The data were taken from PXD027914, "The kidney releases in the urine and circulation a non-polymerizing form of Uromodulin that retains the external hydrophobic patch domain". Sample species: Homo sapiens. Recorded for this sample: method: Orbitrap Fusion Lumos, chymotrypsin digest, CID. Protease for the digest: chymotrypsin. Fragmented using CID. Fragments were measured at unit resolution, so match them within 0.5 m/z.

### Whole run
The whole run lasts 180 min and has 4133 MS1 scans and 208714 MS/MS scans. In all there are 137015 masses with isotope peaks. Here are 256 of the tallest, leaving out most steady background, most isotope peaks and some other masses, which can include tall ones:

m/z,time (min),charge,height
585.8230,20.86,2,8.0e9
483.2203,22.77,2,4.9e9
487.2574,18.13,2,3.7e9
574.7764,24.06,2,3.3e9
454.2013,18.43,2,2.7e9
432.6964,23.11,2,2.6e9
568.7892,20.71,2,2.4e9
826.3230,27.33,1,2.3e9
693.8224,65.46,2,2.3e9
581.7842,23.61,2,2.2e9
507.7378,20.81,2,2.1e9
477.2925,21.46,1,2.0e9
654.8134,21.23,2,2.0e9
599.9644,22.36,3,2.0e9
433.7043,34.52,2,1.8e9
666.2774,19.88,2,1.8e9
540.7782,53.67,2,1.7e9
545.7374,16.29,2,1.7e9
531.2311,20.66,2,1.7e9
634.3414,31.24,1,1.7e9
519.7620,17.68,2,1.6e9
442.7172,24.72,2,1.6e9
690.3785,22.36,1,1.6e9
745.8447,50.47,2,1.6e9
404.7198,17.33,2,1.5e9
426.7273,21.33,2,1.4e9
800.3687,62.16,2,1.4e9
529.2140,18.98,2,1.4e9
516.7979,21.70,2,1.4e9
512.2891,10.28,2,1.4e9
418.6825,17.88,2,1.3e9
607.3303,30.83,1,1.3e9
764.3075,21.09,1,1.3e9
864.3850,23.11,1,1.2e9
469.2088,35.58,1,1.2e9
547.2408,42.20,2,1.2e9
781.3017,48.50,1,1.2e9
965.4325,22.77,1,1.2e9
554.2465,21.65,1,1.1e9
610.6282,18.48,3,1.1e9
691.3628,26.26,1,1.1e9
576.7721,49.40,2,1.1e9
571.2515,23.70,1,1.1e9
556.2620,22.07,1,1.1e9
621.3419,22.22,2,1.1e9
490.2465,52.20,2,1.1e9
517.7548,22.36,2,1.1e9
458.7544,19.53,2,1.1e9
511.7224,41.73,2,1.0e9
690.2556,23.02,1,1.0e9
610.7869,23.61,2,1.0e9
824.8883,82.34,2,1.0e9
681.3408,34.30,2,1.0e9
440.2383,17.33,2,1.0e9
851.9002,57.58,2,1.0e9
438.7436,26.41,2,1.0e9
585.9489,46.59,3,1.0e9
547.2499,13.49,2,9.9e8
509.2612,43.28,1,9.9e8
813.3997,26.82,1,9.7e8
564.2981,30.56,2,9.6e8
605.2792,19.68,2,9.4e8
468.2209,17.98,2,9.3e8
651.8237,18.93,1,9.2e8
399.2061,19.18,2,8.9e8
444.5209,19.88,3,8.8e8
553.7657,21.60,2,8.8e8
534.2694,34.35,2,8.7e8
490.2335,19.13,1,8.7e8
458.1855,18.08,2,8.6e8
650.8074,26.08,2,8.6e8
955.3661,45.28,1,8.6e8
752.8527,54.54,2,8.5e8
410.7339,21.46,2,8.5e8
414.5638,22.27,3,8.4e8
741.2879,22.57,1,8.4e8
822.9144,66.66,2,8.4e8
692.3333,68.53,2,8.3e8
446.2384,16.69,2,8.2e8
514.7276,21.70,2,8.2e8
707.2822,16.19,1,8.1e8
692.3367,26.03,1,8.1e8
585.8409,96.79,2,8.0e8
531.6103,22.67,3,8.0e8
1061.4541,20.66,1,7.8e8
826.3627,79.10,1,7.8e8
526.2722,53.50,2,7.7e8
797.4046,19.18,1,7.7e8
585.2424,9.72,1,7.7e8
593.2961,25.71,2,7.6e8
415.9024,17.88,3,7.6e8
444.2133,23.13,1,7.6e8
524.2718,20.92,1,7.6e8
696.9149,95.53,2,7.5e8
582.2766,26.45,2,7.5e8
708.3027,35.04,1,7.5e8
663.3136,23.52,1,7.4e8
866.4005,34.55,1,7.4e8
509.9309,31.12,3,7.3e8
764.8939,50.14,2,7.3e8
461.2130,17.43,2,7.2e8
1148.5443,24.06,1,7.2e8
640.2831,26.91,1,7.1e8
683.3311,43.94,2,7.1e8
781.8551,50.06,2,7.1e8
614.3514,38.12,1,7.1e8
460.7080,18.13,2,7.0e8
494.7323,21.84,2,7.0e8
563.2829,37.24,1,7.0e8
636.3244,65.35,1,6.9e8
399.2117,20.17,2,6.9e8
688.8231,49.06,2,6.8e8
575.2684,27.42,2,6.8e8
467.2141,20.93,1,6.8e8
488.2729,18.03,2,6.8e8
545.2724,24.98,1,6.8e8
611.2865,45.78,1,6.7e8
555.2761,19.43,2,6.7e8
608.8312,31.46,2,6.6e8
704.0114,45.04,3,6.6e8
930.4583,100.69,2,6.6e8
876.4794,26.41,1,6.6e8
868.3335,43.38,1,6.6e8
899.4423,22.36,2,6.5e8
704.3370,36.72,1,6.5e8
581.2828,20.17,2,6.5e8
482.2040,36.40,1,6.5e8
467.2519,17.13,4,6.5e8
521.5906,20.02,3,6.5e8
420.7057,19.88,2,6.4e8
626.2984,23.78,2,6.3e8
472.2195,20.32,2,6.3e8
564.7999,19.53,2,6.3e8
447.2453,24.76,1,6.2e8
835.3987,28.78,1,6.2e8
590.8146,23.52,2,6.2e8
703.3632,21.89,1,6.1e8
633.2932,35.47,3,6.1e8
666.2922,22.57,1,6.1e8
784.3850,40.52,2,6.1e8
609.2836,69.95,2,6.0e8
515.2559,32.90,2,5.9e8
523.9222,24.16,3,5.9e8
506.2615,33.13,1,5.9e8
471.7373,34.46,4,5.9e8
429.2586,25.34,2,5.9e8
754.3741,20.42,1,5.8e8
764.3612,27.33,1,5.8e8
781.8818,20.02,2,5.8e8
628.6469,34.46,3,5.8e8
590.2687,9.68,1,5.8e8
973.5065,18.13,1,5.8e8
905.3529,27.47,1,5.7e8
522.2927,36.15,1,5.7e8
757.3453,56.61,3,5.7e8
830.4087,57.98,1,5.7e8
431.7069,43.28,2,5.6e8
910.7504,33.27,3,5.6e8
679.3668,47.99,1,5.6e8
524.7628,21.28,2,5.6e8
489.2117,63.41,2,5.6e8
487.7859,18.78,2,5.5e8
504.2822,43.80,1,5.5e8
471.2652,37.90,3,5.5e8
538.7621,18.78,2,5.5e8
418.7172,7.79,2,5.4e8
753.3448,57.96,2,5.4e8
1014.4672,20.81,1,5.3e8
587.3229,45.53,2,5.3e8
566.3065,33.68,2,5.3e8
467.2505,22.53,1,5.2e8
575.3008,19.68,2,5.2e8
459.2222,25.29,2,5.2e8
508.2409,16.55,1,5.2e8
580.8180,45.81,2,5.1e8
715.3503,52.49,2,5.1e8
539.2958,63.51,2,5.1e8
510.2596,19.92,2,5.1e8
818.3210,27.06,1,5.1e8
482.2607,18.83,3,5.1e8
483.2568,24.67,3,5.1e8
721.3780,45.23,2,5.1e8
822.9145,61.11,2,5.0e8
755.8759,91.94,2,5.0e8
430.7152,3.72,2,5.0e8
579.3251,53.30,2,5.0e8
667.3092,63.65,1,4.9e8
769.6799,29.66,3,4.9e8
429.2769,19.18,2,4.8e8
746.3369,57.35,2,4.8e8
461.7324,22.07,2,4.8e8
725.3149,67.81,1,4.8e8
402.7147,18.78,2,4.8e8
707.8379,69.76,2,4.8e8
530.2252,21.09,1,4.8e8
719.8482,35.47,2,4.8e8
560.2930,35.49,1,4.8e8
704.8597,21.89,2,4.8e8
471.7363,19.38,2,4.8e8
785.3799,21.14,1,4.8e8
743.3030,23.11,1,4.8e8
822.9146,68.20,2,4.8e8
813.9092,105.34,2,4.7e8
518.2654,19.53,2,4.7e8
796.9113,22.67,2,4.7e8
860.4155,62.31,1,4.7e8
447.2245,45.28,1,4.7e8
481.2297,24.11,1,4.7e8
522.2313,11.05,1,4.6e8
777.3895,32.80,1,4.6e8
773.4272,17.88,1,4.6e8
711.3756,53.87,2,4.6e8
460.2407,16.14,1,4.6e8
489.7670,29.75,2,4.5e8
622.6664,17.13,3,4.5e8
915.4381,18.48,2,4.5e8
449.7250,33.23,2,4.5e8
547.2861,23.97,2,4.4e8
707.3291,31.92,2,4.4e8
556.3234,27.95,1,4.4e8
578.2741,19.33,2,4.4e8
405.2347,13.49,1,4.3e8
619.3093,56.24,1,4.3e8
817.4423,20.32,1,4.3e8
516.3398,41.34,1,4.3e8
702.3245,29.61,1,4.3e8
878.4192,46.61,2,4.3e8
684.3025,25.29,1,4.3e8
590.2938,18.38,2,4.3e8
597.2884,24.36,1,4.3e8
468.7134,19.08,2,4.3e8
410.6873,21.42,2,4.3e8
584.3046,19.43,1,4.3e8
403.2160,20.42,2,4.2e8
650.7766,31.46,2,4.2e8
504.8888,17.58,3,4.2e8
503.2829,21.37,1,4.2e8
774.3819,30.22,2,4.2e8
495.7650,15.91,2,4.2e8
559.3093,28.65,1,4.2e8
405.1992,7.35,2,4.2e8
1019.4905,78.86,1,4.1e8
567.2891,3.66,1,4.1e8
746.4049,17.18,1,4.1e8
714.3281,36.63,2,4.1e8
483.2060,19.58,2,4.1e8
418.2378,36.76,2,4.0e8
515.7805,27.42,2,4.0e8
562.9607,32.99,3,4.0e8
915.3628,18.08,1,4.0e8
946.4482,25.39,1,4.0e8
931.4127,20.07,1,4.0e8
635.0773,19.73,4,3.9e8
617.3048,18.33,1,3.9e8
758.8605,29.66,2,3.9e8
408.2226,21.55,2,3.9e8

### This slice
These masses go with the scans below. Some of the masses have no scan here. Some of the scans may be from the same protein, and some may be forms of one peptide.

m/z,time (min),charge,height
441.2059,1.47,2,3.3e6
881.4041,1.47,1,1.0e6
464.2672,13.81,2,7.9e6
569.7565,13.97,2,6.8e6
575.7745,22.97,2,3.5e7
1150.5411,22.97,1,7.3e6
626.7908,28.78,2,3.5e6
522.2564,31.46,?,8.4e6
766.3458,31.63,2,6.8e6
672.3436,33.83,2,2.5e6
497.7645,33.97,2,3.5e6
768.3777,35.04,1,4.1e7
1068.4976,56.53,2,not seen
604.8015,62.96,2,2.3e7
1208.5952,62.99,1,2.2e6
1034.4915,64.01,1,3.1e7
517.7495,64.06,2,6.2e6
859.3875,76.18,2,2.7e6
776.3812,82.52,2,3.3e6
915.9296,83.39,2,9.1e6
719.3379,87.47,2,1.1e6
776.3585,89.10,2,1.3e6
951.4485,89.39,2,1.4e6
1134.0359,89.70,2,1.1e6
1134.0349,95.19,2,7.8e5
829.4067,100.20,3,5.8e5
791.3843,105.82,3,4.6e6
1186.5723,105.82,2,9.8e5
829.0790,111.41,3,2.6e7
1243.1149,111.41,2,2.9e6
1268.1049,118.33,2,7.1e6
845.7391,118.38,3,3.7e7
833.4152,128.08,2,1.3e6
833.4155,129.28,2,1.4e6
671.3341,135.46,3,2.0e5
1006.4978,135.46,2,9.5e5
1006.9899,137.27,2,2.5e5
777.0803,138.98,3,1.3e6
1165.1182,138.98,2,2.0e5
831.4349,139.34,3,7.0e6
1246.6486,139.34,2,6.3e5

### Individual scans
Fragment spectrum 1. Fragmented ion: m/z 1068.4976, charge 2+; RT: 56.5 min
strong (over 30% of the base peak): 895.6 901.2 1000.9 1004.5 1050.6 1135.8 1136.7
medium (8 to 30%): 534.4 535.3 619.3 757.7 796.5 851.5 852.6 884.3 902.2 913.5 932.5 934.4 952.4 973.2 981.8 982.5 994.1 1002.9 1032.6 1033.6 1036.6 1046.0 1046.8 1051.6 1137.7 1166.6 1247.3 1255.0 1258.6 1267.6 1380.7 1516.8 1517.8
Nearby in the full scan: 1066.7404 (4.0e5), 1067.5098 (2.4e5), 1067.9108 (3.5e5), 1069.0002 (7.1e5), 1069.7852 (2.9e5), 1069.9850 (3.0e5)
Possible peptides:
1. GGGAGGGDGGILTANEKSTM[Oxidation]QEL (prob. 0.90)
Assignments:
852.6	y7
1166.6	y10 +ANE
1380.7	y12 +LT
619.3	y5-H2O
851.5	b12-H2O
952.4	b13-H2O
1267.6	y11 or b16-NH3

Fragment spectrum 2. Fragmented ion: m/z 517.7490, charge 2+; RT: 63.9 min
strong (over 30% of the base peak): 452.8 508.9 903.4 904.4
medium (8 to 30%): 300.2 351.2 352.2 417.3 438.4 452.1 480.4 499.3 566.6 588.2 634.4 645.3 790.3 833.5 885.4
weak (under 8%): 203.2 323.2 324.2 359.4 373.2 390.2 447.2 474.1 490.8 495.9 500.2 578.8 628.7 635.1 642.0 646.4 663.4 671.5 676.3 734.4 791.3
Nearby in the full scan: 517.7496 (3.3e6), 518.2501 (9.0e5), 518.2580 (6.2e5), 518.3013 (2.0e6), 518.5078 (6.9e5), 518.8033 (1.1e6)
Possible peptides:
1. FGGGAGGGDGGIL (prob. 0.99)
Assignments:
474.1	y5
588.2	y7 +GG
645.3	y8 +G
390.2	b5
447.2	b6 +G
676.3	b9 +GGD
790.3	b11 +GG
903.4	b12 +I
885.4	b12-H2O
508.9	precursor-H2O^2+
646.4	y8 isotope
791.3	b11 isotope
904.4	b12 isotope

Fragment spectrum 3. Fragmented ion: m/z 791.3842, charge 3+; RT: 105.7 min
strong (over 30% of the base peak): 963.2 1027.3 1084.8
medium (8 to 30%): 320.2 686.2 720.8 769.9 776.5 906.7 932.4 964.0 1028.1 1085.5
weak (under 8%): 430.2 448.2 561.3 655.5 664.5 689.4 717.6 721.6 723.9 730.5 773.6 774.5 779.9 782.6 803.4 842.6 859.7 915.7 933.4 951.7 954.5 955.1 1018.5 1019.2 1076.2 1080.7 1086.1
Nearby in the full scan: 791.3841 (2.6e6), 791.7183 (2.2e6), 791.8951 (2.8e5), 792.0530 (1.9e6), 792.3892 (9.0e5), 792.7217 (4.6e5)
Possible peptides:
1. DKVQALEEANNDLENKIQDW (prob. 0.99)
Assignments:
320.2	y2 +DW
448.2	y3 +Q
561.3	y4 +I
689.4	y5 +K
803.4	y6 +N
932.4	y7 +E
730.5	y12^2+
859.7	y14^2+ +EE
951.7	y16^2+ +AL
655.5	b6
664.5	b12^2+
720.8	b13^2+ +L
842.6	b15^2+ +EN
906.7	b16^2+ +K
963.2	b17^2+ +I
1027.3	b18^2+ +Q
1084.8	b19^2+ +D
430.2	y3-H2O
776.5	b14-H2O^2+
686.2	y11-H2O^2+ or y11-NH3^2+
933.4	y7 isotope

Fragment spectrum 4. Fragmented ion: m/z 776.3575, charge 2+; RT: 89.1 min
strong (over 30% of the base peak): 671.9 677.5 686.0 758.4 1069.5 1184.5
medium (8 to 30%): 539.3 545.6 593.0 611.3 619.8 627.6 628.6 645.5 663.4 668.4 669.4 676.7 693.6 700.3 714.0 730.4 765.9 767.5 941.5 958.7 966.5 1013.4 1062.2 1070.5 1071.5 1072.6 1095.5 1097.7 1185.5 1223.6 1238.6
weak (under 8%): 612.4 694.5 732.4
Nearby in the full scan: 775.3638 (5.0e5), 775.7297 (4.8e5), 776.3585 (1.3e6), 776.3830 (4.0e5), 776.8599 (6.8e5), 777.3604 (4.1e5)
Possible peptides:
1. NNDLENKIQDWY (prob. 0.99)
Assignments:
611.3	y4
966.5	y7 +NKI
1095.5	y8 +E
700.3	b6
941.5	b8 +KI
1069.5	b9 +Q
1184.5	b10 +D
686.0	b11^2+ +W
767.5	precursor-H2O^2+
1070.5	b9 isotope
1185.5	b10 isotope

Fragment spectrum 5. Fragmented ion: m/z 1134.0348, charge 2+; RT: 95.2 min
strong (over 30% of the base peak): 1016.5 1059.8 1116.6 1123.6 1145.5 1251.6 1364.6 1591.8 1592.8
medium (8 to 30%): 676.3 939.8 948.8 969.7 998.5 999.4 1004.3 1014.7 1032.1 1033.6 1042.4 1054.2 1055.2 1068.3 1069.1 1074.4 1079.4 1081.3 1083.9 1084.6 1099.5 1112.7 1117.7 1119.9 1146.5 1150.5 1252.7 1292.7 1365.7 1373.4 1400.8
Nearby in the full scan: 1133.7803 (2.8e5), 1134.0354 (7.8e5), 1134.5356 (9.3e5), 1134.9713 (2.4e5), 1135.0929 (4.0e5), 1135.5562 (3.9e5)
Possible peptides:
1. FGGGAGGGDGGILTANEKSTMQEL (prob. 0.90)
Assignments:
1079.4	y9
1150.5	y10 +A
1251.6	y11 +T
1364.6	y12 +L
1591.8	y15 +GGI
1032.1	y22^2+
676.3	b9
1016.5	b13
998.5	b13-H2O
1099.5	b14-H2O
939.8	y19^2+ or b21^2+
999.4	b13-H2O isotope
1252.7	y11 isotope
1365.7	y12 isotope
1592.8	y15 isotope

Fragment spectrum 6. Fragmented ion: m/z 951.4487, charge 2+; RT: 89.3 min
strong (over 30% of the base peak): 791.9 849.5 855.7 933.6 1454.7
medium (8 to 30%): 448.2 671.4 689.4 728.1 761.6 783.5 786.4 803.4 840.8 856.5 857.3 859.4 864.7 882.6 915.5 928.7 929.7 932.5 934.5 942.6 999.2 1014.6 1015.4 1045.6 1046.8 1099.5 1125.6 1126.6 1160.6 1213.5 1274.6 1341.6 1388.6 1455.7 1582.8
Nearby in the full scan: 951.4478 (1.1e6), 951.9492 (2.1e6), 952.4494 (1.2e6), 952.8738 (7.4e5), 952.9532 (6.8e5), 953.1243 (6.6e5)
Against scan 3, the neutral mass is about 470.25 Da lighter. Shared peaks include scan 3's y3, y5, y6, y7 and y14^2+. Moved by the same mass, divided by the ion's charge: that scan's b17^2+ to 728.1 (b13^2+ here), b18^2+ to 791.9 (b14^2+ here), b19^2+ to 849.5 (b15^2+ here).
Possible peptides:
1. ALEEANNDLENKIQDW (prob. 0.99)
Assignments:
448.2	y3 +QDW
689.4	y5 +KI
803.4	y6 +N
932.5	y7 +E
1045.6	y8 +L
1160.6	y9 +D
1274.6	y10 +N
1388.6	y11 +N
859.4	y14^2+ +EEA
857.3	b8
1099.5	b10 +LE
1213.5	b11 +N
1341.6	b12 +K
1454.7	b13 +I
728.1	b13^2+
1582.8	b14 +Q
791.9	b14^2+
849.5	b15^2+ +D
786.4	y6-NH3
671.4	b12^2+ or y5-H2O
942.6	precursor-H2O^2+
1455.7	b13 isotope

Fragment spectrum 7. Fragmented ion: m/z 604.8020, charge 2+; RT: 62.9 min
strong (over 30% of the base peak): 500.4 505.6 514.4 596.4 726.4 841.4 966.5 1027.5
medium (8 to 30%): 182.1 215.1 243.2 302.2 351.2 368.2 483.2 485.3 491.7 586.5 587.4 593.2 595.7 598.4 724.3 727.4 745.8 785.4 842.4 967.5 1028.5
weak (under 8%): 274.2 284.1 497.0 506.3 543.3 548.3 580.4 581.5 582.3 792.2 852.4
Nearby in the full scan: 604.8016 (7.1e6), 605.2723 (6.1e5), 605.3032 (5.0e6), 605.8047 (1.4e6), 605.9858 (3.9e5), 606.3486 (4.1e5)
Compared with scan 4, this peptide measures about 343.11 Da lighter. The peaks in common include scan 4's y7. Moved by the same mass, divided by the ion's charge: that scan's b8 to 598.4 (b5 here), b9 to 726.4 (b6 here), b10 to 841.4 (b7 here), b11^2+ to 514.4 (b8^2+ here).
Possible peptides:
1. LENKIQDWY (prob. 0.99)
Assignments:
182.1	y1 +Y
368.2	y2 +W
483.2	y3 +D
724.3	y5 +IQ
852.4	y6 +K
966.5	y7 +N
548.3	y8^2+ +E
243.2	b2 +LE
485.3	b4 +NK
598.4	b5 +I
726.4	b6 +Q
841.4	b7 +D
1027.5	b8 +W
514.4	b8^2+
593.2	y4-H2O
580.4	b5-H2O
581.5	b5-NH3
215.1	a2
595.7	precursor-H2O^2+
727.4	b6 isotope
842.4	b7 isotope
967.5	y7 isotope
1028.5	b8 isotope

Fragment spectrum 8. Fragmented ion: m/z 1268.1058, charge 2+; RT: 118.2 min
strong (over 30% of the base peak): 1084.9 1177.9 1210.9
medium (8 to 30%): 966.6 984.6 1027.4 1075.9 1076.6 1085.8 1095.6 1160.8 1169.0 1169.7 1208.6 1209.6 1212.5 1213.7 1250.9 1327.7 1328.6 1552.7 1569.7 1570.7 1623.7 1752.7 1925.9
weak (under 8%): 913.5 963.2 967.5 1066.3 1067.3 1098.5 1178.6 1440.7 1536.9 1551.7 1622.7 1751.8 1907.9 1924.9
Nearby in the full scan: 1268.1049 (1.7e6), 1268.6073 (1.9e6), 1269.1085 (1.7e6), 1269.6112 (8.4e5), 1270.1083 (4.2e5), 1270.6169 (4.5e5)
Relative to scan 3, this peptide measures about 163.07 Da heavier. Recurring here: that scan's b17^2+ and b19^2+. Shifted by that mass: scan 3's y7 to 1095.6 (y8 here).
Possible peptides:
1. DKVQALEEANNDLENKIQDWY (prob. 0.99)
Assignments:
1095.6	y8
1208.6	y9 +L
1622.7	y13
1751.8	y14 +E
1210.9	y20^2+
913.5	b8
984.6	b9 +A
1098.5	b10 +N
1212.5	b11 +N
1327.7	b12 +D
1440.7	b13 +L
1569.7	b14 +E
1924.9	b17 +NKI
963.2	b17^2+
1084.9	b19^2+ +QD
1177.9	b20^2+ +W
1552.7	b14-NH3
1907.9	b17-NH3
966.6	y7 or b9-H2O
1209.6	y9 isotope
1213.7	b11 isotope
1328.6	b12 isotope
1570.7	b14 isotope
1623.7	y13 isotope
1752.7	y14 isotope
1925.9	b17 isotope

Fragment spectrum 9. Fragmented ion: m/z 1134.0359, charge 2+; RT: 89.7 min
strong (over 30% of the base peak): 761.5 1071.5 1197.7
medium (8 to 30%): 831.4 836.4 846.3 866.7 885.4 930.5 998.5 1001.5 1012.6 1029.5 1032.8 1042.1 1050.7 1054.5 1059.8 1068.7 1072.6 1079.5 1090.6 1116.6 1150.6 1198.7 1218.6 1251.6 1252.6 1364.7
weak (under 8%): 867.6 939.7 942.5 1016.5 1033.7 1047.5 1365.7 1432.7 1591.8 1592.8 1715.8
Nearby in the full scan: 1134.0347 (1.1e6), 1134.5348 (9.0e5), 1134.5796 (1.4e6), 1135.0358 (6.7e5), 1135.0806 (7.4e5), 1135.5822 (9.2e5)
The same precursor as scan 5, but 6 min earlier. The peaks in common include that scan's b13, y9, y10, y11, y12 and y15.
Possible peptides:
1. FGGGAGGGDGGILTANEKSTMQEL (prob. 0.90)
Assignments:
836.4	y7
1079.5	y9 +NE
1150.6	y10 +A
1251.6	y11 +T
1364.7	y12 +L
1591.8	y15 +GGI
939.7	y19^2+
1016.5	b13
1068.7	b23^2+
930.5	y19-H2O^2+
885.4	b12-H2O
998.5	b13-H2O
1252.6	y11 isotope
1365.7	y12 isotope
1592.8	y15 isotope

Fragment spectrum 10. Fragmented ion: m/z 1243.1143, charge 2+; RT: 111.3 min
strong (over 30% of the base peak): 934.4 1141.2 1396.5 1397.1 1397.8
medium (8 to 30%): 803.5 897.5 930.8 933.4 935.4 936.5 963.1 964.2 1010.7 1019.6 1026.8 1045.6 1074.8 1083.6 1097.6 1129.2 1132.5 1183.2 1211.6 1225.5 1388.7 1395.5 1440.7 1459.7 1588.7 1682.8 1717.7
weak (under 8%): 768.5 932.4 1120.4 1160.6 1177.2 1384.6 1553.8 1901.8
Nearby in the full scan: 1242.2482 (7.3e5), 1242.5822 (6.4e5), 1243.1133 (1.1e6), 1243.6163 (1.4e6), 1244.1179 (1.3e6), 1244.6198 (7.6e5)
Relative to scan 3, the neutral mass is about 113.08 Da heavier. Recurring here: scan 3's y6 and y7. Shifted by that mass, divided by the ion's charge: scan 3's b6 to 768.5 (b7 here), b16^2+ to 963.1 (b17^2+ here), b17^2+ to 1019.6 (b18^2+ here), b18^2+ to 1083.6 (b19^2+ here), b19^2+ to 1141.2 (b20^2+ here).
Possible peptides:
1. LDKVQALEEANNDLENKIQDW (prob. 0.99)
Assignments:
803.5	y6
932.4	y7 +E
1045.6	y8 +L
1160.6	y9 +D
1388.7	y11 +NN
1459.7	y12 +A
1588.7	y13 +E
1717.7	y14 +E
1901.8	y16 +AL
1129.2	y19^2+ +KVQ
768.5	b7
897.5	b8 +E
1097.6	b10 +EA
1211.6	b11 +N
1440.7	b13 +ND
1553.8	b14 +L
1682.8	b15 +E
963.1	b17^2+ +NK
1019.6	b18^2+ +I
1083.6	b19^2+ +Q
1141.2	b20^2+ +D

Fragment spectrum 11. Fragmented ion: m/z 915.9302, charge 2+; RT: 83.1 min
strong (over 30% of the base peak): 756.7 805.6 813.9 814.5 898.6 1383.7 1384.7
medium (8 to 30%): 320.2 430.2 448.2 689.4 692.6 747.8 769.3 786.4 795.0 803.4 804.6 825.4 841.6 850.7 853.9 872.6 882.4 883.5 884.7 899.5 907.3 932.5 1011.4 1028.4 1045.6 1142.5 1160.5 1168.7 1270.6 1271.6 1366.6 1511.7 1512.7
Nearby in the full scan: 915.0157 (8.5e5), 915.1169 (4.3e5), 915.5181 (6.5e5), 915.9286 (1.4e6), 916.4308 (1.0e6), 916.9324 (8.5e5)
Compared with scan 6, this peptide measures about 71.04 Da lighter. Shared peaks include that scan's y3, y5, y6, y7, y8 and y9. Shifted by that mass: that scan's b8 to 786.4 (b7 here), b10 to 1028.4 (b9 here), b11 to 1142.5 (b10 here), b12 to 1270.6 (b11 here), b13 to 1383.7 (b12 here).
Possible peptides:
1. LEEANNDLENKIQDW (prob. 0.99)
Assignments:
320.2	y2 +DW
448.2	y3 +Q
689.4	y5 +KI
803.4	y6 +N
932.5	y7 +E
1045.6	y8 +L
1160.5	y9 +D
795.0	y13^2+
786.4	b7
1028.4	b9 +LE
1142.5	b10 +N
1270.6	b11 +K
1383.7	b12 +I
692.6	b12^2+
1511.7	b13 +Q
756.7	b13^2+
813.9	b14^2+ +D
430.2	y3-H2O
769.3	b7-NH3
882.4	b8-NH3
1011.4	b9-NH3
1366.6	b12-NH3
907.3	precursor-H2O^2+
1271.6	b11 isotope
1384.7	b12 isotope
1512.7	b13 isotope

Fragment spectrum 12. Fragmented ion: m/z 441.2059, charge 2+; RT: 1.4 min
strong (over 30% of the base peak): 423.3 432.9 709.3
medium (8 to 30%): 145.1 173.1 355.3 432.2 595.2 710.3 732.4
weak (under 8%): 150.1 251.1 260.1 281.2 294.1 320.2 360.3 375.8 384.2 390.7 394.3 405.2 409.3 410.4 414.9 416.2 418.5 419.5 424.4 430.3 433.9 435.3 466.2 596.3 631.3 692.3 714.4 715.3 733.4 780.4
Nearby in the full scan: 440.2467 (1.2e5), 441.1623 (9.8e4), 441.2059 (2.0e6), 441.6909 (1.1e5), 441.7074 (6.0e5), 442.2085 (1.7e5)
Possible peptides:
1. TANEKSTM (prob. 0.99)
Assignments:
150.1	y1 +M
251.1	y2 +T
466.2	y4 +KS
595.2	y5 +E
709.3	y6 +N
355.3	y6^2+
780.4	y7 +A
390.7	y7^2+
173.1	b2 +TA
416.2	b4 +NE
631.3	b6 +KS
732.4	b7 +T
320.2	y3-H2O
692.3	y6-NH3
714.4	b7-H2O
145.1	a2
432.2	precursor-H2O^2+
596.3	y5 isotope
710.3	y6 isotope
733.4	b7 isotope

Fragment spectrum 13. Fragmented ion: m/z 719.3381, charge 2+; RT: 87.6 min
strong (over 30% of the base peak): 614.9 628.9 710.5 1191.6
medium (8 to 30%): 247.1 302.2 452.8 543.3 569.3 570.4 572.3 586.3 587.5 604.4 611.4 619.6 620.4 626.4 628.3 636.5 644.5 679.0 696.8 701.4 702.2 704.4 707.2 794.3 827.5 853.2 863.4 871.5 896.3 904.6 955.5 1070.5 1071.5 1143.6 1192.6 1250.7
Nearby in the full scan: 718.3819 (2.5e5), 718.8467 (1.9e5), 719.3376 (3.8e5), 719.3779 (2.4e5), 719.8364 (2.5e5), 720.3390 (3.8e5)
Compared with scan 4, this peptide measures about 114.04 Da lighter. Recurring here: that scan's y4. Shifted by that mass, divided by the ion's charge: scan 4's b6 to 586.3 (b5 here), b8 to 827.5 (b7 here), b9 to 955.5 (b8 here), b10 to 1070.5 (b9 here), b11^2+ to 628.9 (b10^2+ here).
Possible peptides:
1. NDLENKIQDWY (prob. 0.99)
Assignments:
611.4	y4
586.3	b5
827.5	b7 +KI
955.5	b8 +Q
1070.5	b9 +D
628.9	b10^2+ +W
1191.6	y9-NH3
569.3	b5-NH3
710.5	precursor-H2O^2+
1071.5	b9 isotope
1192.6	y9-NH3 isotope

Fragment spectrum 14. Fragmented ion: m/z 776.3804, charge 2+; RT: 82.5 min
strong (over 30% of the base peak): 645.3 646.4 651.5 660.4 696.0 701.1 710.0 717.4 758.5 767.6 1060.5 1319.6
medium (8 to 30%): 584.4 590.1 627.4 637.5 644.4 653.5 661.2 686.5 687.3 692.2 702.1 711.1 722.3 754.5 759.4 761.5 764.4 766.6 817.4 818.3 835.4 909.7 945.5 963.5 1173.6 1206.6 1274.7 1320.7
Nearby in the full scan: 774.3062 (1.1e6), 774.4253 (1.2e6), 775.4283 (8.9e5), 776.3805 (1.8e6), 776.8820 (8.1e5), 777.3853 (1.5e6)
Possible peptides:
1. YNTIDDLKDQIVD (prob. 0.99)
Assignments:
717.4	y6
1060.5	y9 +DDL
1173.6	y10 +I
1274.7	y11 +T
722.3	b6
835.4	b7 +L
963.5	b8 +K
1206.6	b10 +DQ
1319.6	b11 +I
660.4	b11^2+
710.0	b12^2+ +V
817.4	b7-H2O
945.5	y8 or b8-H2O
767.6	precursor-H2O^2+
1320.7	b11 isotope

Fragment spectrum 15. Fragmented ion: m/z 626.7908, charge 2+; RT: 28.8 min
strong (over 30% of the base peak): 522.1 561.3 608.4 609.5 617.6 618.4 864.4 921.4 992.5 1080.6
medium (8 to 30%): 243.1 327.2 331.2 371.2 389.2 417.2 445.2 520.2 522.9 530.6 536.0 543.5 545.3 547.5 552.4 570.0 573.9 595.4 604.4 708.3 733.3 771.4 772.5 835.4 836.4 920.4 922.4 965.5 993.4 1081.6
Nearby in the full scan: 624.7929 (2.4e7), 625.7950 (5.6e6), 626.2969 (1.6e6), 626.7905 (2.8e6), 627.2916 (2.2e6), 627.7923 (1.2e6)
Possible peptides:
1. TAN[Deamidated]EKSTMQEL (prob. 0.98)
Assignments:
389.2	y3 +QEL
520.2	y4 +M
708.3	y6 +ST
836.4	y7 +K
965.5	y8 +E
1080.6	y9 +N[Deamidated]
417.2	b4
545.3	b5 +K
733.3	b7 +ST
864.4	b8 +M
992.5	b9 +Q
561.3	b10^2+ +E
243.1	y2-H2O
371.2	y3-H2O
617.6	precursor-H2O^2+
993.4	b9 isotope
1081.6	y9 isotope

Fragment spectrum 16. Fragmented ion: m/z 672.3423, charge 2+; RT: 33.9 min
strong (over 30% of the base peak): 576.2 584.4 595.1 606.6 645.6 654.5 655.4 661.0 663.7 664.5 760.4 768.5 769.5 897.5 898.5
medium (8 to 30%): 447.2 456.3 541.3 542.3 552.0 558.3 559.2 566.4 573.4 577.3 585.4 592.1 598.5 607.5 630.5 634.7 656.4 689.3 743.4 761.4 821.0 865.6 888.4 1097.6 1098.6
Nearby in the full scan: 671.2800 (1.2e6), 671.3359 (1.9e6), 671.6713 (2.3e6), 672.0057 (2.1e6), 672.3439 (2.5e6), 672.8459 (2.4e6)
Against scan 10, this peptide measures about 1141.54 Da lighter. The peaks in common include that scan's b7, b8 and b10. Shifted by that mass: that scan's y13 to 447.2 (y4 here), y14 to 576.2 (y5 here), y16 to 760.4 (y7 here).
Possible peptides:
1. LDKVQALEEANN (prob. 0.99)
Assignments:
447.2	y4
576.2	y5 +E
689.3	y6 +L
760.4	y7 +A
888.4	y8 +Q
456.3	b4
584.4	b5 +Q
655.4	b6 +A
768.5	b7 +L
897.5	b8 +E
1097.6	b10 +EA
606.6	b11^2+ +N
743.4	y7-NH3
566.4	b5-H2O
558.3	y10^2+ or y5-H2O
663.7	precursor-H2O^2+
577.3	y5 isotope
656.4	b6 isotope
761.4	y7 isotope
769.5	b7 isotope

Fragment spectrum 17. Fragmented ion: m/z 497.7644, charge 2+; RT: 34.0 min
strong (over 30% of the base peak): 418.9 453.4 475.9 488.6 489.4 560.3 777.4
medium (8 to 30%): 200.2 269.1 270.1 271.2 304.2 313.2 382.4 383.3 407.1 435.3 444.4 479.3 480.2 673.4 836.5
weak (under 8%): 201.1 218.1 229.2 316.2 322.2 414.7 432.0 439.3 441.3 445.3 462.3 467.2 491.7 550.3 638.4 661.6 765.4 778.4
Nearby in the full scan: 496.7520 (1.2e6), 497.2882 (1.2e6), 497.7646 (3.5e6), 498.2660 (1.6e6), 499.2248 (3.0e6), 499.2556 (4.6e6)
Possible peptides:
1. ASYLDKVQA (prob. 0.99)
Assignments:
218.1	y2 +QA
560.3	y5 +DKV
673.4	y6 +L
836.5	y7 +Y
418.9	y7^2+
462.3	y8^2+ +S
322.2	b3 +ASY
435.3	b4 +L
550.3	b5 +D
777.4	b7 +KV
200.2	y2-H2O
304.2	b3-H2O
453.4	b8^2+ or y8-H2O^2+
488.6	precursor-H2O^2+
778.4	b7 isotope

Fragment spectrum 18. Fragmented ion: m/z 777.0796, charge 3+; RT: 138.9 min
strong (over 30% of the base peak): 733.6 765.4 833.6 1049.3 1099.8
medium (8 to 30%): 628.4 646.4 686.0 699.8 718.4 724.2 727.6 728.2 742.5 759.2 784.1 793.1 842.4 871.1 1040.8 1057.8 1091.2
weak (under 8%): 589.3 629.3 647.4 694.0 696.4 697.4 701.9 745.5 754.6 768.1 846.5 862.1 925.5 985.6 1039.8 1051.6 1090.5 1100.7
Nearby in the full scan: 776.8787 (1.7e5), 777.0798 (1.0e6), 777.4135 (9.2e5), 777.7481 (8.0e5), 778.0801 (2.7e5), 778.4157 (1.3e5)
Possible peptides:
1. NTIDDLKDQIVDLTVGNNKTL (prob. 0.99)
Assignments:
589.3	y5
646.4	y6 +G
745.5	y7 +V
846.5	y8 +T
765.4	y14^2+
1057.8	y19^2+
686.0	b12^2+
742.5	b13^2+ +L
793.1	b14^2+ +T
842.4	b15^2+ +V
871.1	b16^2+ +G
1049.3	b19^2+ +NNK
1099.8	b20^2+ +T
784.1	b14-H2O^2+
833.6	b15-H2O^2+
628.4	b11^2+ or y6-H2O
733.6	b20^3+ or b13-H2O^2+
647.4	y6 isotope

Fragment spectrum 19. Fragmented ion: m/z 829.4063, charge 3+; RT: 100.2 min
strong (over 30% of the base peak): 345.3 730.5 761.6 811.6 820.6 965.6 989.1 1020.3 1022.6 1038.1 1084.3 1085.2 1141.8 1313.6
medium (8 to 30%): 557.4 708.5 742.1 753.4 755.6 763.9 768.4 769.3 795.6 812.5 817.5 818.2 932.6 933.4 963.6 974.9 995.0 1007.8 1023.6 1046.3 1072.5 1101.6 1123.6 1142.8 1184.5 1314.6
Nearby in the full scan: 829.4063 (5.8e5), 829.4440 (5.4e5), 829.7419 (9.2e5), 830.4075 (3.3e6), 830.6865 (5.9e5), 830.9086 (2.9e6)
Relative to scan 3, this peptide measures about 114.07 Da heavier. Moved by the same mass, divided by the ion's charge: scan 3's b16^2+ to 963.6 (b17^2+ here), b17^2+ to 1020.3 (b18^2+ here), b18^2+ to 1084.3 (b19^2+ here), b19^2+ to 1141.8 (b20^2+ here), y7 to 1046.3 (y8 here).
Possible peptides:
1. LDKVQALEEANNDLEN[Deamidated]KIQDW (prob. 0.65)
2. LDKVQALEEANN[Deamidated]DLENKIQDW (prob. 0.15)
3. LDKVQALEEAN[Deamidated]NDLENKIQDW (prob. 0.10)
Assignments (first sequence):
345.3	y5^2+
1046.3	y8 +LEN[Deamidated]
795.6	y13^2+
753.4	y19^3+
963.6	b17^2+
1020.3	b18^2+ +I
1084.3	b19^2+ +Q
1141.8	b20^2+ +D
761.6	b20^3+
768.4	b7 or b14-H2O^2+

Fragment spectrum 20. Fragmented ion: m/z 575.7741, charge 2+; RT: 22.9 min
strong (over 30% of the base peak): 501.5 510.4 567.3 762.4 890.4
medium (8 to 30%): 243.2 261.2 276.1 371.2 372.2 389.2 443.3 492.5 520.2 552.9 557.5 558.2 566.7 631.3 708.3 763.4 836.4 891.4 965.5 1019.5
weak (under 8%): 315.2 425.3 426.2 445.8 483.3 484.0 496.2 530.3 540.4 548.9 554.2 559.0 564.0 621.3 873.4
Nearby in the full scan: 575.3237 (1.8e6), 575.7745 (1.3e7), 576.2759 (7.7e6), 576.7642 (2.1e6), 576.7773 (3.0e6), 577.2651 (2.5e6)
Relative to scan 15, the neutral mass is about 102.03 Da lighter. The peaks in common include scan 15's y3, y4, y6, y7 and y8. Moved by the same mass: scan 15's b4 to 315.2 (b3 here), b5 to 443.3 (b4 here), b7 to 631.3 (b6 here), b8 to 762.4 (b7 here), b9 to 890.4 (b8 here).
Possible peptides:
1. ANEKSTMQEL (prob. 0.99)
Assignments:
261.2	y2 +EL
389.2	y3 +Q
520.2	y4 +M
621.3	y5 +T
708.3	y6 +S
836.4	y7 +K
965.5	y8 +E
483.3	y8^2+
540.4	y9^2+ +N
315.2	b3 +ANE
443.3	b4 +K
530.3	b5 +S
631.3	b6 +T
762.4	b7 +M
890.4	b8 +Q
445.8	b8^2+
1019.5	b9 +E
510.4	b9^2+
243.2	y2-H2O
371.2	y3-H2O
425.3	b4-H2O
873.4	b8-NH3
566.7	precursor-H2O^2+
763.4	b7 isotope
891.4	b8 isotope

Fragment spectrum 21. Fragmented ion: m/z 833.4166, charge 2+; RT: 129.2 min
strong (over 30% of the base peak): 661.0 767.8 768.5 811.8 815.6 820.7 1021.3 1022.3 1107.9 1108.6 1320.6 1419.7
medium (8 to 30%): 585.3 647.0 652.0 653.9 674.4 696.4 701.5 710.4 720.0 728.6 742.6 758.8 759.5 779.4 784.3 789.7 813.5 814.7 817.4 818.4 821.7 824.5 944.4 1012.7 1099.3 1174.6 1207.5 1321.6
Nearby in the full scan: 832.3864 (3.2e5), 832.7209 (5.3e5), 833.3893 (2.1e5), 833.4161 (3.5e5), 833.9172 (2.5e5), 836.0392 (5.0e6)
Against scan 14, the neutral mass is about 114.07 Da heavier. Recurring here: that scan's b12^2+. Moved by the same mass: that scan's b10 to 1320.6 (b11 here), y9 to 1174.6 (y10 here).
Possible peptides:
1. YNTIDDLKDQ[Deamidated]IVDL (prob. 0.85)
2. anything else (prob. 0.15)
Assignments:
944.4	y8
1174.6	y10 +DD
1207.5	b10
1320.6	b11 +I
661.0	b11^2+
1419.7	b12 +V
710.4	b12^2+
767.8	b13^2+ +D
813.5	y7-H2O
817.4	b7-H2O
818.4	b7-NH3
824.5	precursor-H2O^2+
1321.6	b11 isotope

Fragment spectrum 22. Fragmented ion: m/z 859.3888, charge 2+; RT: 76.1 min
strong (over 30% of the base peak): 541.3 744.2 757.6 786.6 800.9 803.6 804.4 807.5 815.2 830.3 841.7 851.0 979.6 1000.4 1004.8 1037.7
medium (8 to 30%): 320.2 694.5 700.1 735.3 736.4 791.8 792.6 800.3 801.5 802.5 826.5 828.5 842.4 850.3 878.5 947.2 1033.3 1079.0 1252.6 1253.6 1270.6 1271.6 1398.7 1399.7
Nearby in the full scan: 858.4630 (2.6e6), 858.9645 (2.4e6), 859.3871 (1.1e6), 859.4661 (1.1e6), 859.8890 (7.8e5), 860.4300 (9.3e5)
Against scan 11, this peptide measures about 113.08 Da lighter. Shared peaks include scan 11's y2 and y6. Moved by the same mass, divided by the ion's charge: scan 11's b12 to 1270.6 (b11 here), b13 to 1398.7 (b12 here), b13^2+ to 700.1 (b12^2+ here), b14^2+ to 757.6 (b13^2+ here).
Possible peptides:
1. EEANNDLENKIQDW (prob. 0.80)
2. anything else (prob. 0.20)
Assignments:
320.2	y2 +DW
803.6	y6
786.6	b7
1270.6	b11
1398.7	b12 +Q
700.1	b12^2+
757.6	b13^2+ +D
541.3	b5-NH3
1252.6	b11-H2O
1253.6	b11-NH3
850.3	precursor-H2O^2+
804.4	y6 isotope
1399.7	b12 isotope

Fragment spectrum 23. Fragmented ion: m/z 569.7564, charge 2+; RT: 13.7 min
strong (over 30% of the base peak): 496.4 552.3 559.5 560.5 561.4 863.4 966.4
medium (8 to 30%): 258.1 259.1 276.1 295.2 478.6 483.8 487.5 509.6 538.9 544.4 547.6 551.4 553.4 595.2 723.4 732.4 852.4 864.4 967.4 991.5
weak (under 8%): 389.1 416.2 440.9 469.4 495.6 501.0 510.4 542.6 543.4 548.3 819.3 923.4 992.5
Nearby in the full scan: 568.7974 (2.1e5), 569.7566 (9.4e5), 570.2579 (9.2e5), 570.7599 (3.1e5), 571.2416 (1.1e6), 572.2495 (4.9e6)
Against scan 12, the neutral mass is about 257.10 Da heavier. Shared peaks include scan 12's b4 and b7. Shifted by that mass, divided by the ion's charge: that scan's y4 to 723.4 (y6 here), y5 to 852.4 (y7 here), y6 to 966.4 (y8 here), y6^2+ to 483.8 (y8^2+ here).
Possible peptides:
1. TANEKSTMQE (prob. 0.99)
Assignments:
276.1	y2 +QE
595.2	y5 +STM
723.4	y6 +K
852.4	y7 +E
966.4	y8 +N
483.8	y8^2+
416.2	b4
544.4	b5 +K
732.4	b7 +ST
863.4	b8 +M
991.5	b9 +Q
496.4	b9^2+
258.1	y2-H2O
389.1	y3-H2O
560.5	precursor-H2O^2+
864.4	b8 isotope
967.4	y8 isotope
992.5	b9 isotope

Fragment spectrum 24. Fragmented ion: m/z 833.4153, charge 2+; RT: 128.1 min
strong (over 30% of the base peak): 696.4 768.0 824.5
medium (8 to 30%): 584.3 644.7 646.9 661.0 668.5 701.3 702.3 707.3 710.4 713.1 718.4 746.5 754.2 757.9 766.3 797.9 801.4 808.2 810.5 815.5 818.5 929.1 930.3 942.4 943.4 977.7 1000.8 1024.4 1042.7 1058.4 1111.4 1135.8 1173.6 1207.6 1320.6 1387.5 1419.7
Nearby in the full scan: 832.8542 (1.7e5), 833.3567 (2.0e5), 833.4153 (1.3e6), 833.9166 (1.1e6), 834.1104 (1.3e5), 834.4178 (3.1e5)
The same precursor as scan 21. A modification may sit on another residue here, which would move the fragments between the two sites. Recurring here: scan 21's b10, b11, b11^2+, b12 and b13^2+.
Possible peptides:
1. YN[Deamidated]TIDDLKDQIVDL (prob. 0.95)
Assignments:
1173.6	y10
1207.6	b10
1320.6	b11 +I
661.0	b11^2+
1419.7	b12 +V
768.0	b13^2+ +D
824.5	precursor-H2O^2+

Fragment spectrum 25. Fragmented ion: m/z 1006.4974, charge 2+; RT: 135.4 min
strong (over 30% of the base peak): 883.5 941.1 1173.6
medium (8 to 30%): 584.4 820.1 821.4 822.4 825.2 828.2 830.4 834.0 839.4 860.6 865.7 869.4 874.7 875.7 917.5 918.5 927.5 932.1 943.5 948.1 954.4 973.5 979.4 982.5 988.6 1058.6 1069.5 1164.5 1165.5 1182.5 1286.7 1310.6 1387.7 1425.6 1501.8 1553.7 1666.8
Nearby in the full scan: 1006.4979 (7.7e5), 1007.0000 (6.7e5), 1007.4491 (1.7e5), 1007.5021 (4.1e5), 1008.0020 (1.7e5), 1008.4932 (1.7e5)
Relative to scan 21, this peptide measures about 346.16 Da heavier. Shifted by that mass, divided by the ion's charge: that scan's b10 to 1553.7 (b13 here), b11 to 1666.8 (b14 here), b11^2+ to 834.0 (b14^2+ here), b12^2+ to 883.5 (b15^2+ here), b13^2+ to 941.1 (b16^2+ here).
Possible peptides:
1. SPYYNTIDDLKDQIVDL (prob. 0.99)
Assignments:
830.4	y7
943.5	y8 +L
1058.6	y9 +D
1173.6	y10 +D
1286.7	y11 +I
1387.7	y12 +T
1501.8	y13 +N
839.4	b7
954.4	b8 +D
1069.5	b9 +D
1182.5	b10 +L
1310.6	b11 +K
1425.6	b12 +D
1553.7	b13 +Q
1666.8	b14 +I
834.0	b14^2+
883.5	b15^2+ +V
941.1	b16^2+ +D
821.4	b7-H2O
1164.5	b10-H2O

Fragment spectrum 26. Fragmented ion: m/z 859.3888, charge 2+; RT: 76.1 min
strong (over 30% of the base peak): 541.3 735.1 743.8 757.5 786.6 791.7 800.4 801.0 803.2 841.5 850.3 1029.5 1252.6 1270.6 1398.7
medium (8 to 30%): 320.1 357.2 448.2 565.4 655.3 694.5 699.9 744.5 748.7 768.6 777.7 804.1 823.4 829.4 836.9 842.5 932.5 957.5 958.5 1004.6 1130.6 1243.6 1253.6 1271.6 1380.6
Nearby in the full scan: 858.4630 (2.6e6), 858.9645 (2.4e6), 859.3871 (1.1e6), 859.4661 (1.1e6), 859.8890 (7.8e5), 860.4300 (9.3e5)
Relative to scan 11, this peptide measures about 113.08 Da lighter. The peaks in common include scan 11's y2, y3, y6 and y7. Moved by the same mass, divided by the ion's charge: that scan's b10 to 1029.5 (b9 here), b12 to 1270.6 (b11 here), b13 to 1398.7 (b12 here), b13^2+ to 699.9 (b12^2+ here), b14^2+ to 757.5 (b13^2+ here).
Possible peptides:
1. EEANNDLENKIQDW (prob. 0.99)
Assignments:
320.1	y2 +DW
448.2	y3 +Q
803.2	y6 +NKI
932.5	y7 +E
1029.5	b9
1270.6	b11 +KI
1398.7	b12 +Q
699.9	b12^2+
757.5	b13^2+ +D
541.3	b5-NH3
655.3	b6-H2O
1252.6	b11-H2O
1380.6	b12-H2O
850.3	precursor-H2O^2+
804.1	y6 isotope
1271.6	b11 isotope

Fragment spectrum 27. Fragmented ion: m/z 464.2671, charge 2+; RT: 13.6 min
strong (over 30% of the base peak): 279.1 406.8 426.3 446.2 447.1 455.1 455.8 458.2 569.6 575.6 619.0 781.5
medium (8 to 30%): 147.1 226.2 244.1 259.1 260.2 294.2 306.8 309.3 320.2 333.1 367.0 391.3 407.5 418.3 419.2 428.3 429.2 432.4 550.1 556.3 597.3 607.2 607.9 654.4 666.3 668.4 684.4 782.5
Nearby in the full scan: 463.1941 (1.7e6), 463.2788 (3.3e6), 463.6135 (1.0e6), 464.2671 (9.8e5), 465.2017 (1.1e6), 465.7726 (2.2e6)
Possible peptides:
1. DKKGPAAIQ (prob. 0.99)
Assignments:
147.1	y1 +Q
260.2	y2 +I
556.3	y6
684.4	y7 +K
406.8	y8^2+ +K
244.1	b2 +DK
429.2	b4 +KG
597.3	b6 +PA
668.4	b7 +A
781.5	b8 +I
391.3	b8^2+
226.2	b2-H2O
455.1	precursor-H2O^2+
782.5	b8 isotope

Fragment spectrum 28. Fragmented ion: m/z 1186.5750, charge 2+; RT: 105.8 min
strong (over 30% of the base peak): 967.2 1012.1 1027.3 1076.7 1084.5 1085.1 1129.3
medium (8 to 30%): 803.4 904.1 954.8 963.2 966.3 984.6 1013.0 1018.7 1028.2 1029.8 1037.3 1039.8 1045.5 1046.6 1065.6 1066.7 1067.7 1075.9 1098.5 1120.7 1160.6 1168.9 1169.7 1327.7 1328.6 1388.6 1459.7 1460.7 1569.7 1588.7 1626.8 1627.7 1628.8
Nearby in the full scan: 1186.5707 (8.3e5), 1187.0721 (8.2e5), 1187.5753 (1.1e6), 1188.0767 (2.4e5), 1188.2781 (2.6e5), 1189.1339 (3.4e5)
Same neutral mass as scan 3, at another charge and at about the same time. The peaks in common include that scan's b17^2+, b18^2+, b19^2+ and y6.
Possible peptides:
1. DKVQALEEANNDLENKIQDW (prob. 0.99)
Assignments:
803.4	y6
1045.5	y8 +LE
1160.6	y9 +D
1388.6	y11 +NN
1459.7	y12 +A
1588.7	y13 +E
1129.3	y19^2+
984.6	b9
1098.5	b10 +N
1327.7	b12 +ND
1569.7	b14 +LE
963.2	b17^2+ +NKI
1027.3	b18^2+ +Q
1084.5	b19^2+ +D
966.3	b9-H2O
1046.6	y8 isotope
1328.6	b12 isotope
1460.7	y12 isotope

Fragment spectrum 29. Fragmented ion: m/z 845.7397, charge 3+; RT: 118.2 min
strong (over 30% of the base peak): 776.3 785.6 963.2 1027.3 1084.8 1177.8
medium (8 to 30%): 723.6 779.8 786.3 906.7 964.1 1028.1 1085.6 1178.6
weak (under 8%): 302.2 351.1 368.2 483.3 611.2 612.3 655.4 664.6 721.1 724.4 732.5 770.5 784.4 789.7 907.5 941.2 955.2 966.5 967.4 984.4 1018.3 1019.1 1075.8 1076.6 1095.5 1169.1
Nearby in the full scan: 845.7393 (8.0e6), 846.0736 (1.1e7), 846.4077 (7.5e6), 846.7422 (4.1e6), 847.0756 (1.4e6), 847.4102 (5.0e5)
The same neutral mass as scan 8, at another charge and at about the same time. The peaks in common include scan 8's b9, b17^2+, b19^2+, b20^2+ and y8.
Possible peptides:
1. DKVQALEEANNDLENKIQDWY (prob. 0.99)
Assignments:
368.2	y2 +WY
483.3	y3 +D
611.2	y4 +Q
724.4	y5 +I
1095.5	y8 +ENK
776.3	y12^2+
941.2	y15^2+ +EEA
655.4	b6
784.4	b7 +E
984.4	b9 +EA
664.6	b12^2+ +NND
721.1	b13^2+ +L
785.6	b14^2+ +E
906.7	b16^2+ +NK
963.2	b17^2+ +I
1027.3	b18^2+ +Q
1084.8	b19^2+ +D
723.6	b19^3+
1177.8	b20^2+ +W
612.3	y4 isotope

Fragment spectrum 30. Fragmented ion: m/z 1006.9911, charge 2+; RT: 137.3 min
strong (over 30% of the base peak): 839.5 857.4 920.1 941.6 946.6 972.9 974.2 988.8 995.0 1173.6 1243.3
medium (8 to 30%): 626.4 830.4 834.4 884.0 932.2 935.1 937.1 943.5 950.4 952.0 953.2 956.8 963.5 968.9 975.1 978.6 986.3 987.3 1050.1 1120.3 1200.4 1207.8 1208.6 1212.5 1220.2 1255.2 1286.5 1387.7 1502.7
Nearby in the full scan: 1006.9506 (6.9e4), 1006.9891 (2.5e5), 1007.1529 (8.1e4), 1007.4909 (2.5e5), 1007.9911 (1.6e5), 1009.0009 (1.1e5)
Compared with scan 25, the neutral mass is about 0.99 Da heavier. Recurring here: that scan's b14^2+, b15^2+, b16^2+, y7, y8, y10, y11 and y12.
Possible peptides:
1. SPYYN[Deamidated]TIDDLKDQIVDL (prob. 0.98)
Assignments:
830.4	y7
943.5	y8 +L
1173.6	y10 +DD
1286.5	y11 +I
1387.7	y12 +T
1502.7	y13 +N[Deamidated]
963.5	y16^2+ +PYY
626.4	b5
834.4	b14^2+
884.0	b15^2+ +V
941.6	b16^2+ +D

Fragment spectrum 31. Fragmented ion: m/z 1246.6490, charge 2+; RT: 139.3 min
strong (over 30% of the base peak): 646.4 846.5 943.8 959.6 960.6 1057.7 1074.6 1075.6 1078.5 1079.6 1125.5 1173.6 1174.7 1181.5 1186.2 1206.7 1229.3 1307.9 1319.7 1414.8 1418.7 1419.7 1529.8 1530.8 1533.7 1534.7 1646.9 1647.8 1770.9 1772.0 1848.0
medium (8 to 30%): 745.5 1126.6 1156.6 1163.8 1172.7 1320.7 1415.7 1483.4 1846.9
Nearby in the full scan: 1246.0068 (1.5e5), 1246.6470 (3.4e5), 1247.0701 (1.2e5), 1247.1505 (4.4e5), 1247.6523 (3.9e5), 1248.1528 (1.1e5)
Relative to scan 18, this peptide measures about 163.07 Da heavier. Shared peaks include scan 18's y6, y7, y8 and y19^2+.
Possible peptides:
1. YNTIDDLKDQIVDLTVGNNKTL (prob. 0.99)
Assignments:
646.4	y6
745.5	y7 +V
846.5	y8 +T
959.6	y9 +L
1074.6	y10 +D
1173.6	y11 +V
1414.8	y13 +QI
1529.8	y14 +D
1770.9	y16 +LK
943.8	y17^2+ +D
1057.7	y19^2+ +ID
1078.5	b9
1206.7	b10 +Q
1319.7	b11 +I
1418.7	b12 +V
1533.7	b13 +D
1646.9	b14 +L
1846.9	b16 +TV
1156.6	y11-NH3 or y21-H2O^2+
960.6	y9 isotope
1075.6	y10 isotope
1079.6	b9 isotope
1174.7	y11 isotope
1320.7	b11 isotope
1415.7	y13 isotope
1419.7	b12 isotope
1530.8	y14 isotope
1534.7	b13 isotope
1647.8	b14 isotope
1772.0	y16 isotope

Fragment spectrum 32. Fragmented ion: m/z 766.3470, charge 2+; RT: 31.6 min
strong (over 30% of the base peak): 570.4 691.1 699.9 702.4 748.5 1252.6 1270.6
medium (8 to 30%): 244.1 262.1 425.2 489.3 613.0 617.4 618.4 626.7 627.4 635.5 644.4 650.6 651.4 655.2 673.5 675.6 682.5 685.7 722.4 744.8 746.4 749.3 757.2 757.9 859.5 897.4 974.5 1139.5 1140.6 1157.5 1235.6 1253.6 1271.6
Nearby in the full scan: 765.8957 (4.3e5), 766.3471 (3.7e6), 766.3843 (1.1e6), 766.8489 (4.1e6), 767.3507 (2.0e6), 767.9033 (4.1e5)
Compared with scan 26, the neutral mass is about 186.08 Da lighter. The peaks in common include scan 26's b11 and b12^2+. Moved by the same mass: that scan's y3 to 262.1 (y2 here), y6 to 617.4 (y5 here), y7 to 746.4 (y6 here).
Possible peptides:
1. EEANNDLENKIQD (prob. 0.98)
Assignments:
262.1	y2 +QD
617.4	y5 +NKI
746.4	y6 +E
859.5	y7 +L
974.5	y8 +D
1157.5	b10
1270.6	b11 +I
699.9	b12^2+ +Q
244.1	y2-H2O
655.2	b6-H2O
897.4	b8-H2O
1139.5	b10-H2O
570.4	b10-H2O^2+
1252.6	b11-H2O
757.2	precursor-H2O^2+
618.4	y5 isotope
1140.6	b10-H2O isotope
1271.6	b11 isotope

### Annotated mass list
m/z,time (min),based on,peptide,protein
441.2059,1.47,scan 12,TANEKSTM,"KRT9 (or a close relative), a contaminant"
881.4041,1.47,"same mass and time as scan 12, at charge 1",TANEKSTM,"KRT9 (or a close relative), a contaminant"
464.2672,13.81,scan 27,DKKGPAAIQ,"KRT9 (or a close relative), a contaminant"
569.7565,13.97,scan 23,TANEKSTMQE,"KRT9 (or a close relative), a contaminant"
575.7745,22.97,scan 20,ANEKSTMQEL,"KRT9 (or a close relative), a contaminant"
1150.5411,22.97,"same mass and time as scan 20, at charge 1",ANEKSTMQEL,"KRT9 (or a close relative), a contaminant"
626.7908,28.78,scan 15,TAN[Deamidated]EKSTMQEL,"KRT9 (or a close relative), a contaminant"
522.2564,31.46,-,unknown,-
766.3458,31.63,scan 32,EEANNDLENKIQD,"KRT9 (or a close relative), a contaminant"
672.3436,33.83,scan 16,LDKVQALEEANN,"KRT9 (or a close relative), a contaminant"
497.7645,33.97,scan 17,ASYLDKVQA,"KRT9 (or a close relative), a contaminant"
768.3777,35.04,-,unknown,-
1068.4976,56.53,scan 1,GGGAGGGDGGILTANEKSTM[Oxidation]QEL,"KRT9 (or a close relative), a contaminant"
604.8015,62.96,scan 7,LENKIQDWY,"KRT9 (or a close relative), a contaminant"
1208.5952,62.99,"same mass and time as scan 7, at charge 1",LENKIQDWY,"KRT9 (or a close relative), a contaminant"
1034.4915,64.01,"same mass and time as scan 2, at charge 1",FGGGAGGGDGGIL,"KRT9 (or a close relative), a contaminant"
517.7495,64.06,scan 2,FGGGAGGGDGGIL,"KRT9 (or a close relative), a contaminant"
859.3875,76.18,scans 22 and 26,EEANNDLENKIQDW,"KRT9 (or a close relative), a contaminant"
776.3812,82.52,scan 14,YNTIDDLKDQIVD,"KRT9 (or a close relative), a contaminant"
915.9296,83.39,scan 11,LEEANNDLENKIQDW,"KRT9 (or a close relative), a contaminant"
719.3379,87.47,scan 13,NDLENKIQDWY,"KRT9 (or a close relative), a contaminant"
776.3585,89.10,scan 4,NNDLENKIQDWY,"KRT9 (or a close relative), a contaminant"
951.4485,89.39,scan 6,ALEEANNDLENKIQDW,"KRT9 (or a close relative), a contaminant"
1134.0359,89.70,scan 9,FGGGAGGGDGGILTANEKSTMQEL,"KRT9 (or a close relative), a contaminant"
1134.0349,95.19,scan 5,FGGGAGGGDGGILTANEKSTMQEL,"KRT9 (or a close relative), a contaminant"
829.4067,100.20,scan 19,LDKVQALEEANNDLEN[Deamidated]KIQDW (site uncertain),"KRT9 (or a close relative), a contaminant"
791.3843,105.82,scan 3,DKVQALEEANNDLENKIQDW,"KRT9 (or a close relative), a contaminant"
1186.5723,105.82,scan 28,DKVQALEEANNDLENKIQDW,"KRT9 (or a close relative), a contaminant"
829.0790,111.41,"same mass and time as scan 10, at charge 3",LDKVQALEEANNDLENKIQDW,"KRT9 (or a close relative), a contaminant"
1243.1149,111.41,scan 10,LDKVQALEEANNDLENKIQDW,"KRT9 (or a close relative), a contaminant"
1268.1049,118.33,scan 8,DKVQALEEANNDLENKIQDWY,"KRT9 (or a close relative), a contaminant"
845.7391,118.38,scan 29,DKVQALEEANNDLENKIQDWY,"KRT9 (or a close relative), a contaminant"
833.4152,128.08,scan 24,YN[Deamidated]TIDDLKDQIVDL,"KRT9 (or a close relative), a contaminant"
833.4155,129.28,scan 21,YNTIDDLKDQ[Deamidated]IVDL,"KRT9 (or a close relative), a contaminant"
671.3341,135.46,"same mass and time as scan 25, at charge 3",SPYYNTIDDLKDQIVDL,"KRT9 (or a close relative), a contaminant"
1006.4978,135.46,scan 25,SPYYNTIDDLKDQIVDL,"KRT9 (or a close relative), a contaminant"
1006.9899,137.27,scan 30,SPYYN[Deamidated]TIDDLKDQIVDL,"KRT9 (or a close relative), a contaminant"
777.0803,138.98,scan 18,NTIDDLKDQIVDLTVGNNKTL,"KRT9 (or a close relative), a contaminant"
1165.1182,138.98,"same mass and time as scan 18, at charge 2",NTIDDLKDQIVDLTVGNNKTL,"KRT9 (or a close relative), a contaminant"
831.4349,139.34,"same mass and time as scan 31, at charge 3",YNTIDDLKDQIVDLTVGNNKTL,"KRT9 (or a close relative), a contaminant"
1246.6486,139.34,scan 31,YNTIDDLKDQIVDLTVGNNKTL,"KRT9 (or a close relative), a contaminant"

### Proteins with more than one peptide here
- Scans 1, 2, 3, 4, 5, 6, 7, 8, 9, 10, 11, 12, 13, 14, 15, 16, 17, 18, 19, 20, 21, 23, 24, 25, 26, 27, 28, 29, 30, 31 and 32: 25 peptides of Keratin, type I cytoskeletal 9 (KRT9, P35527), a common contaminant. These scans cover residues 137-160, 165-198 and 202-226 of its 623 residues. Scan 22 may belong here too.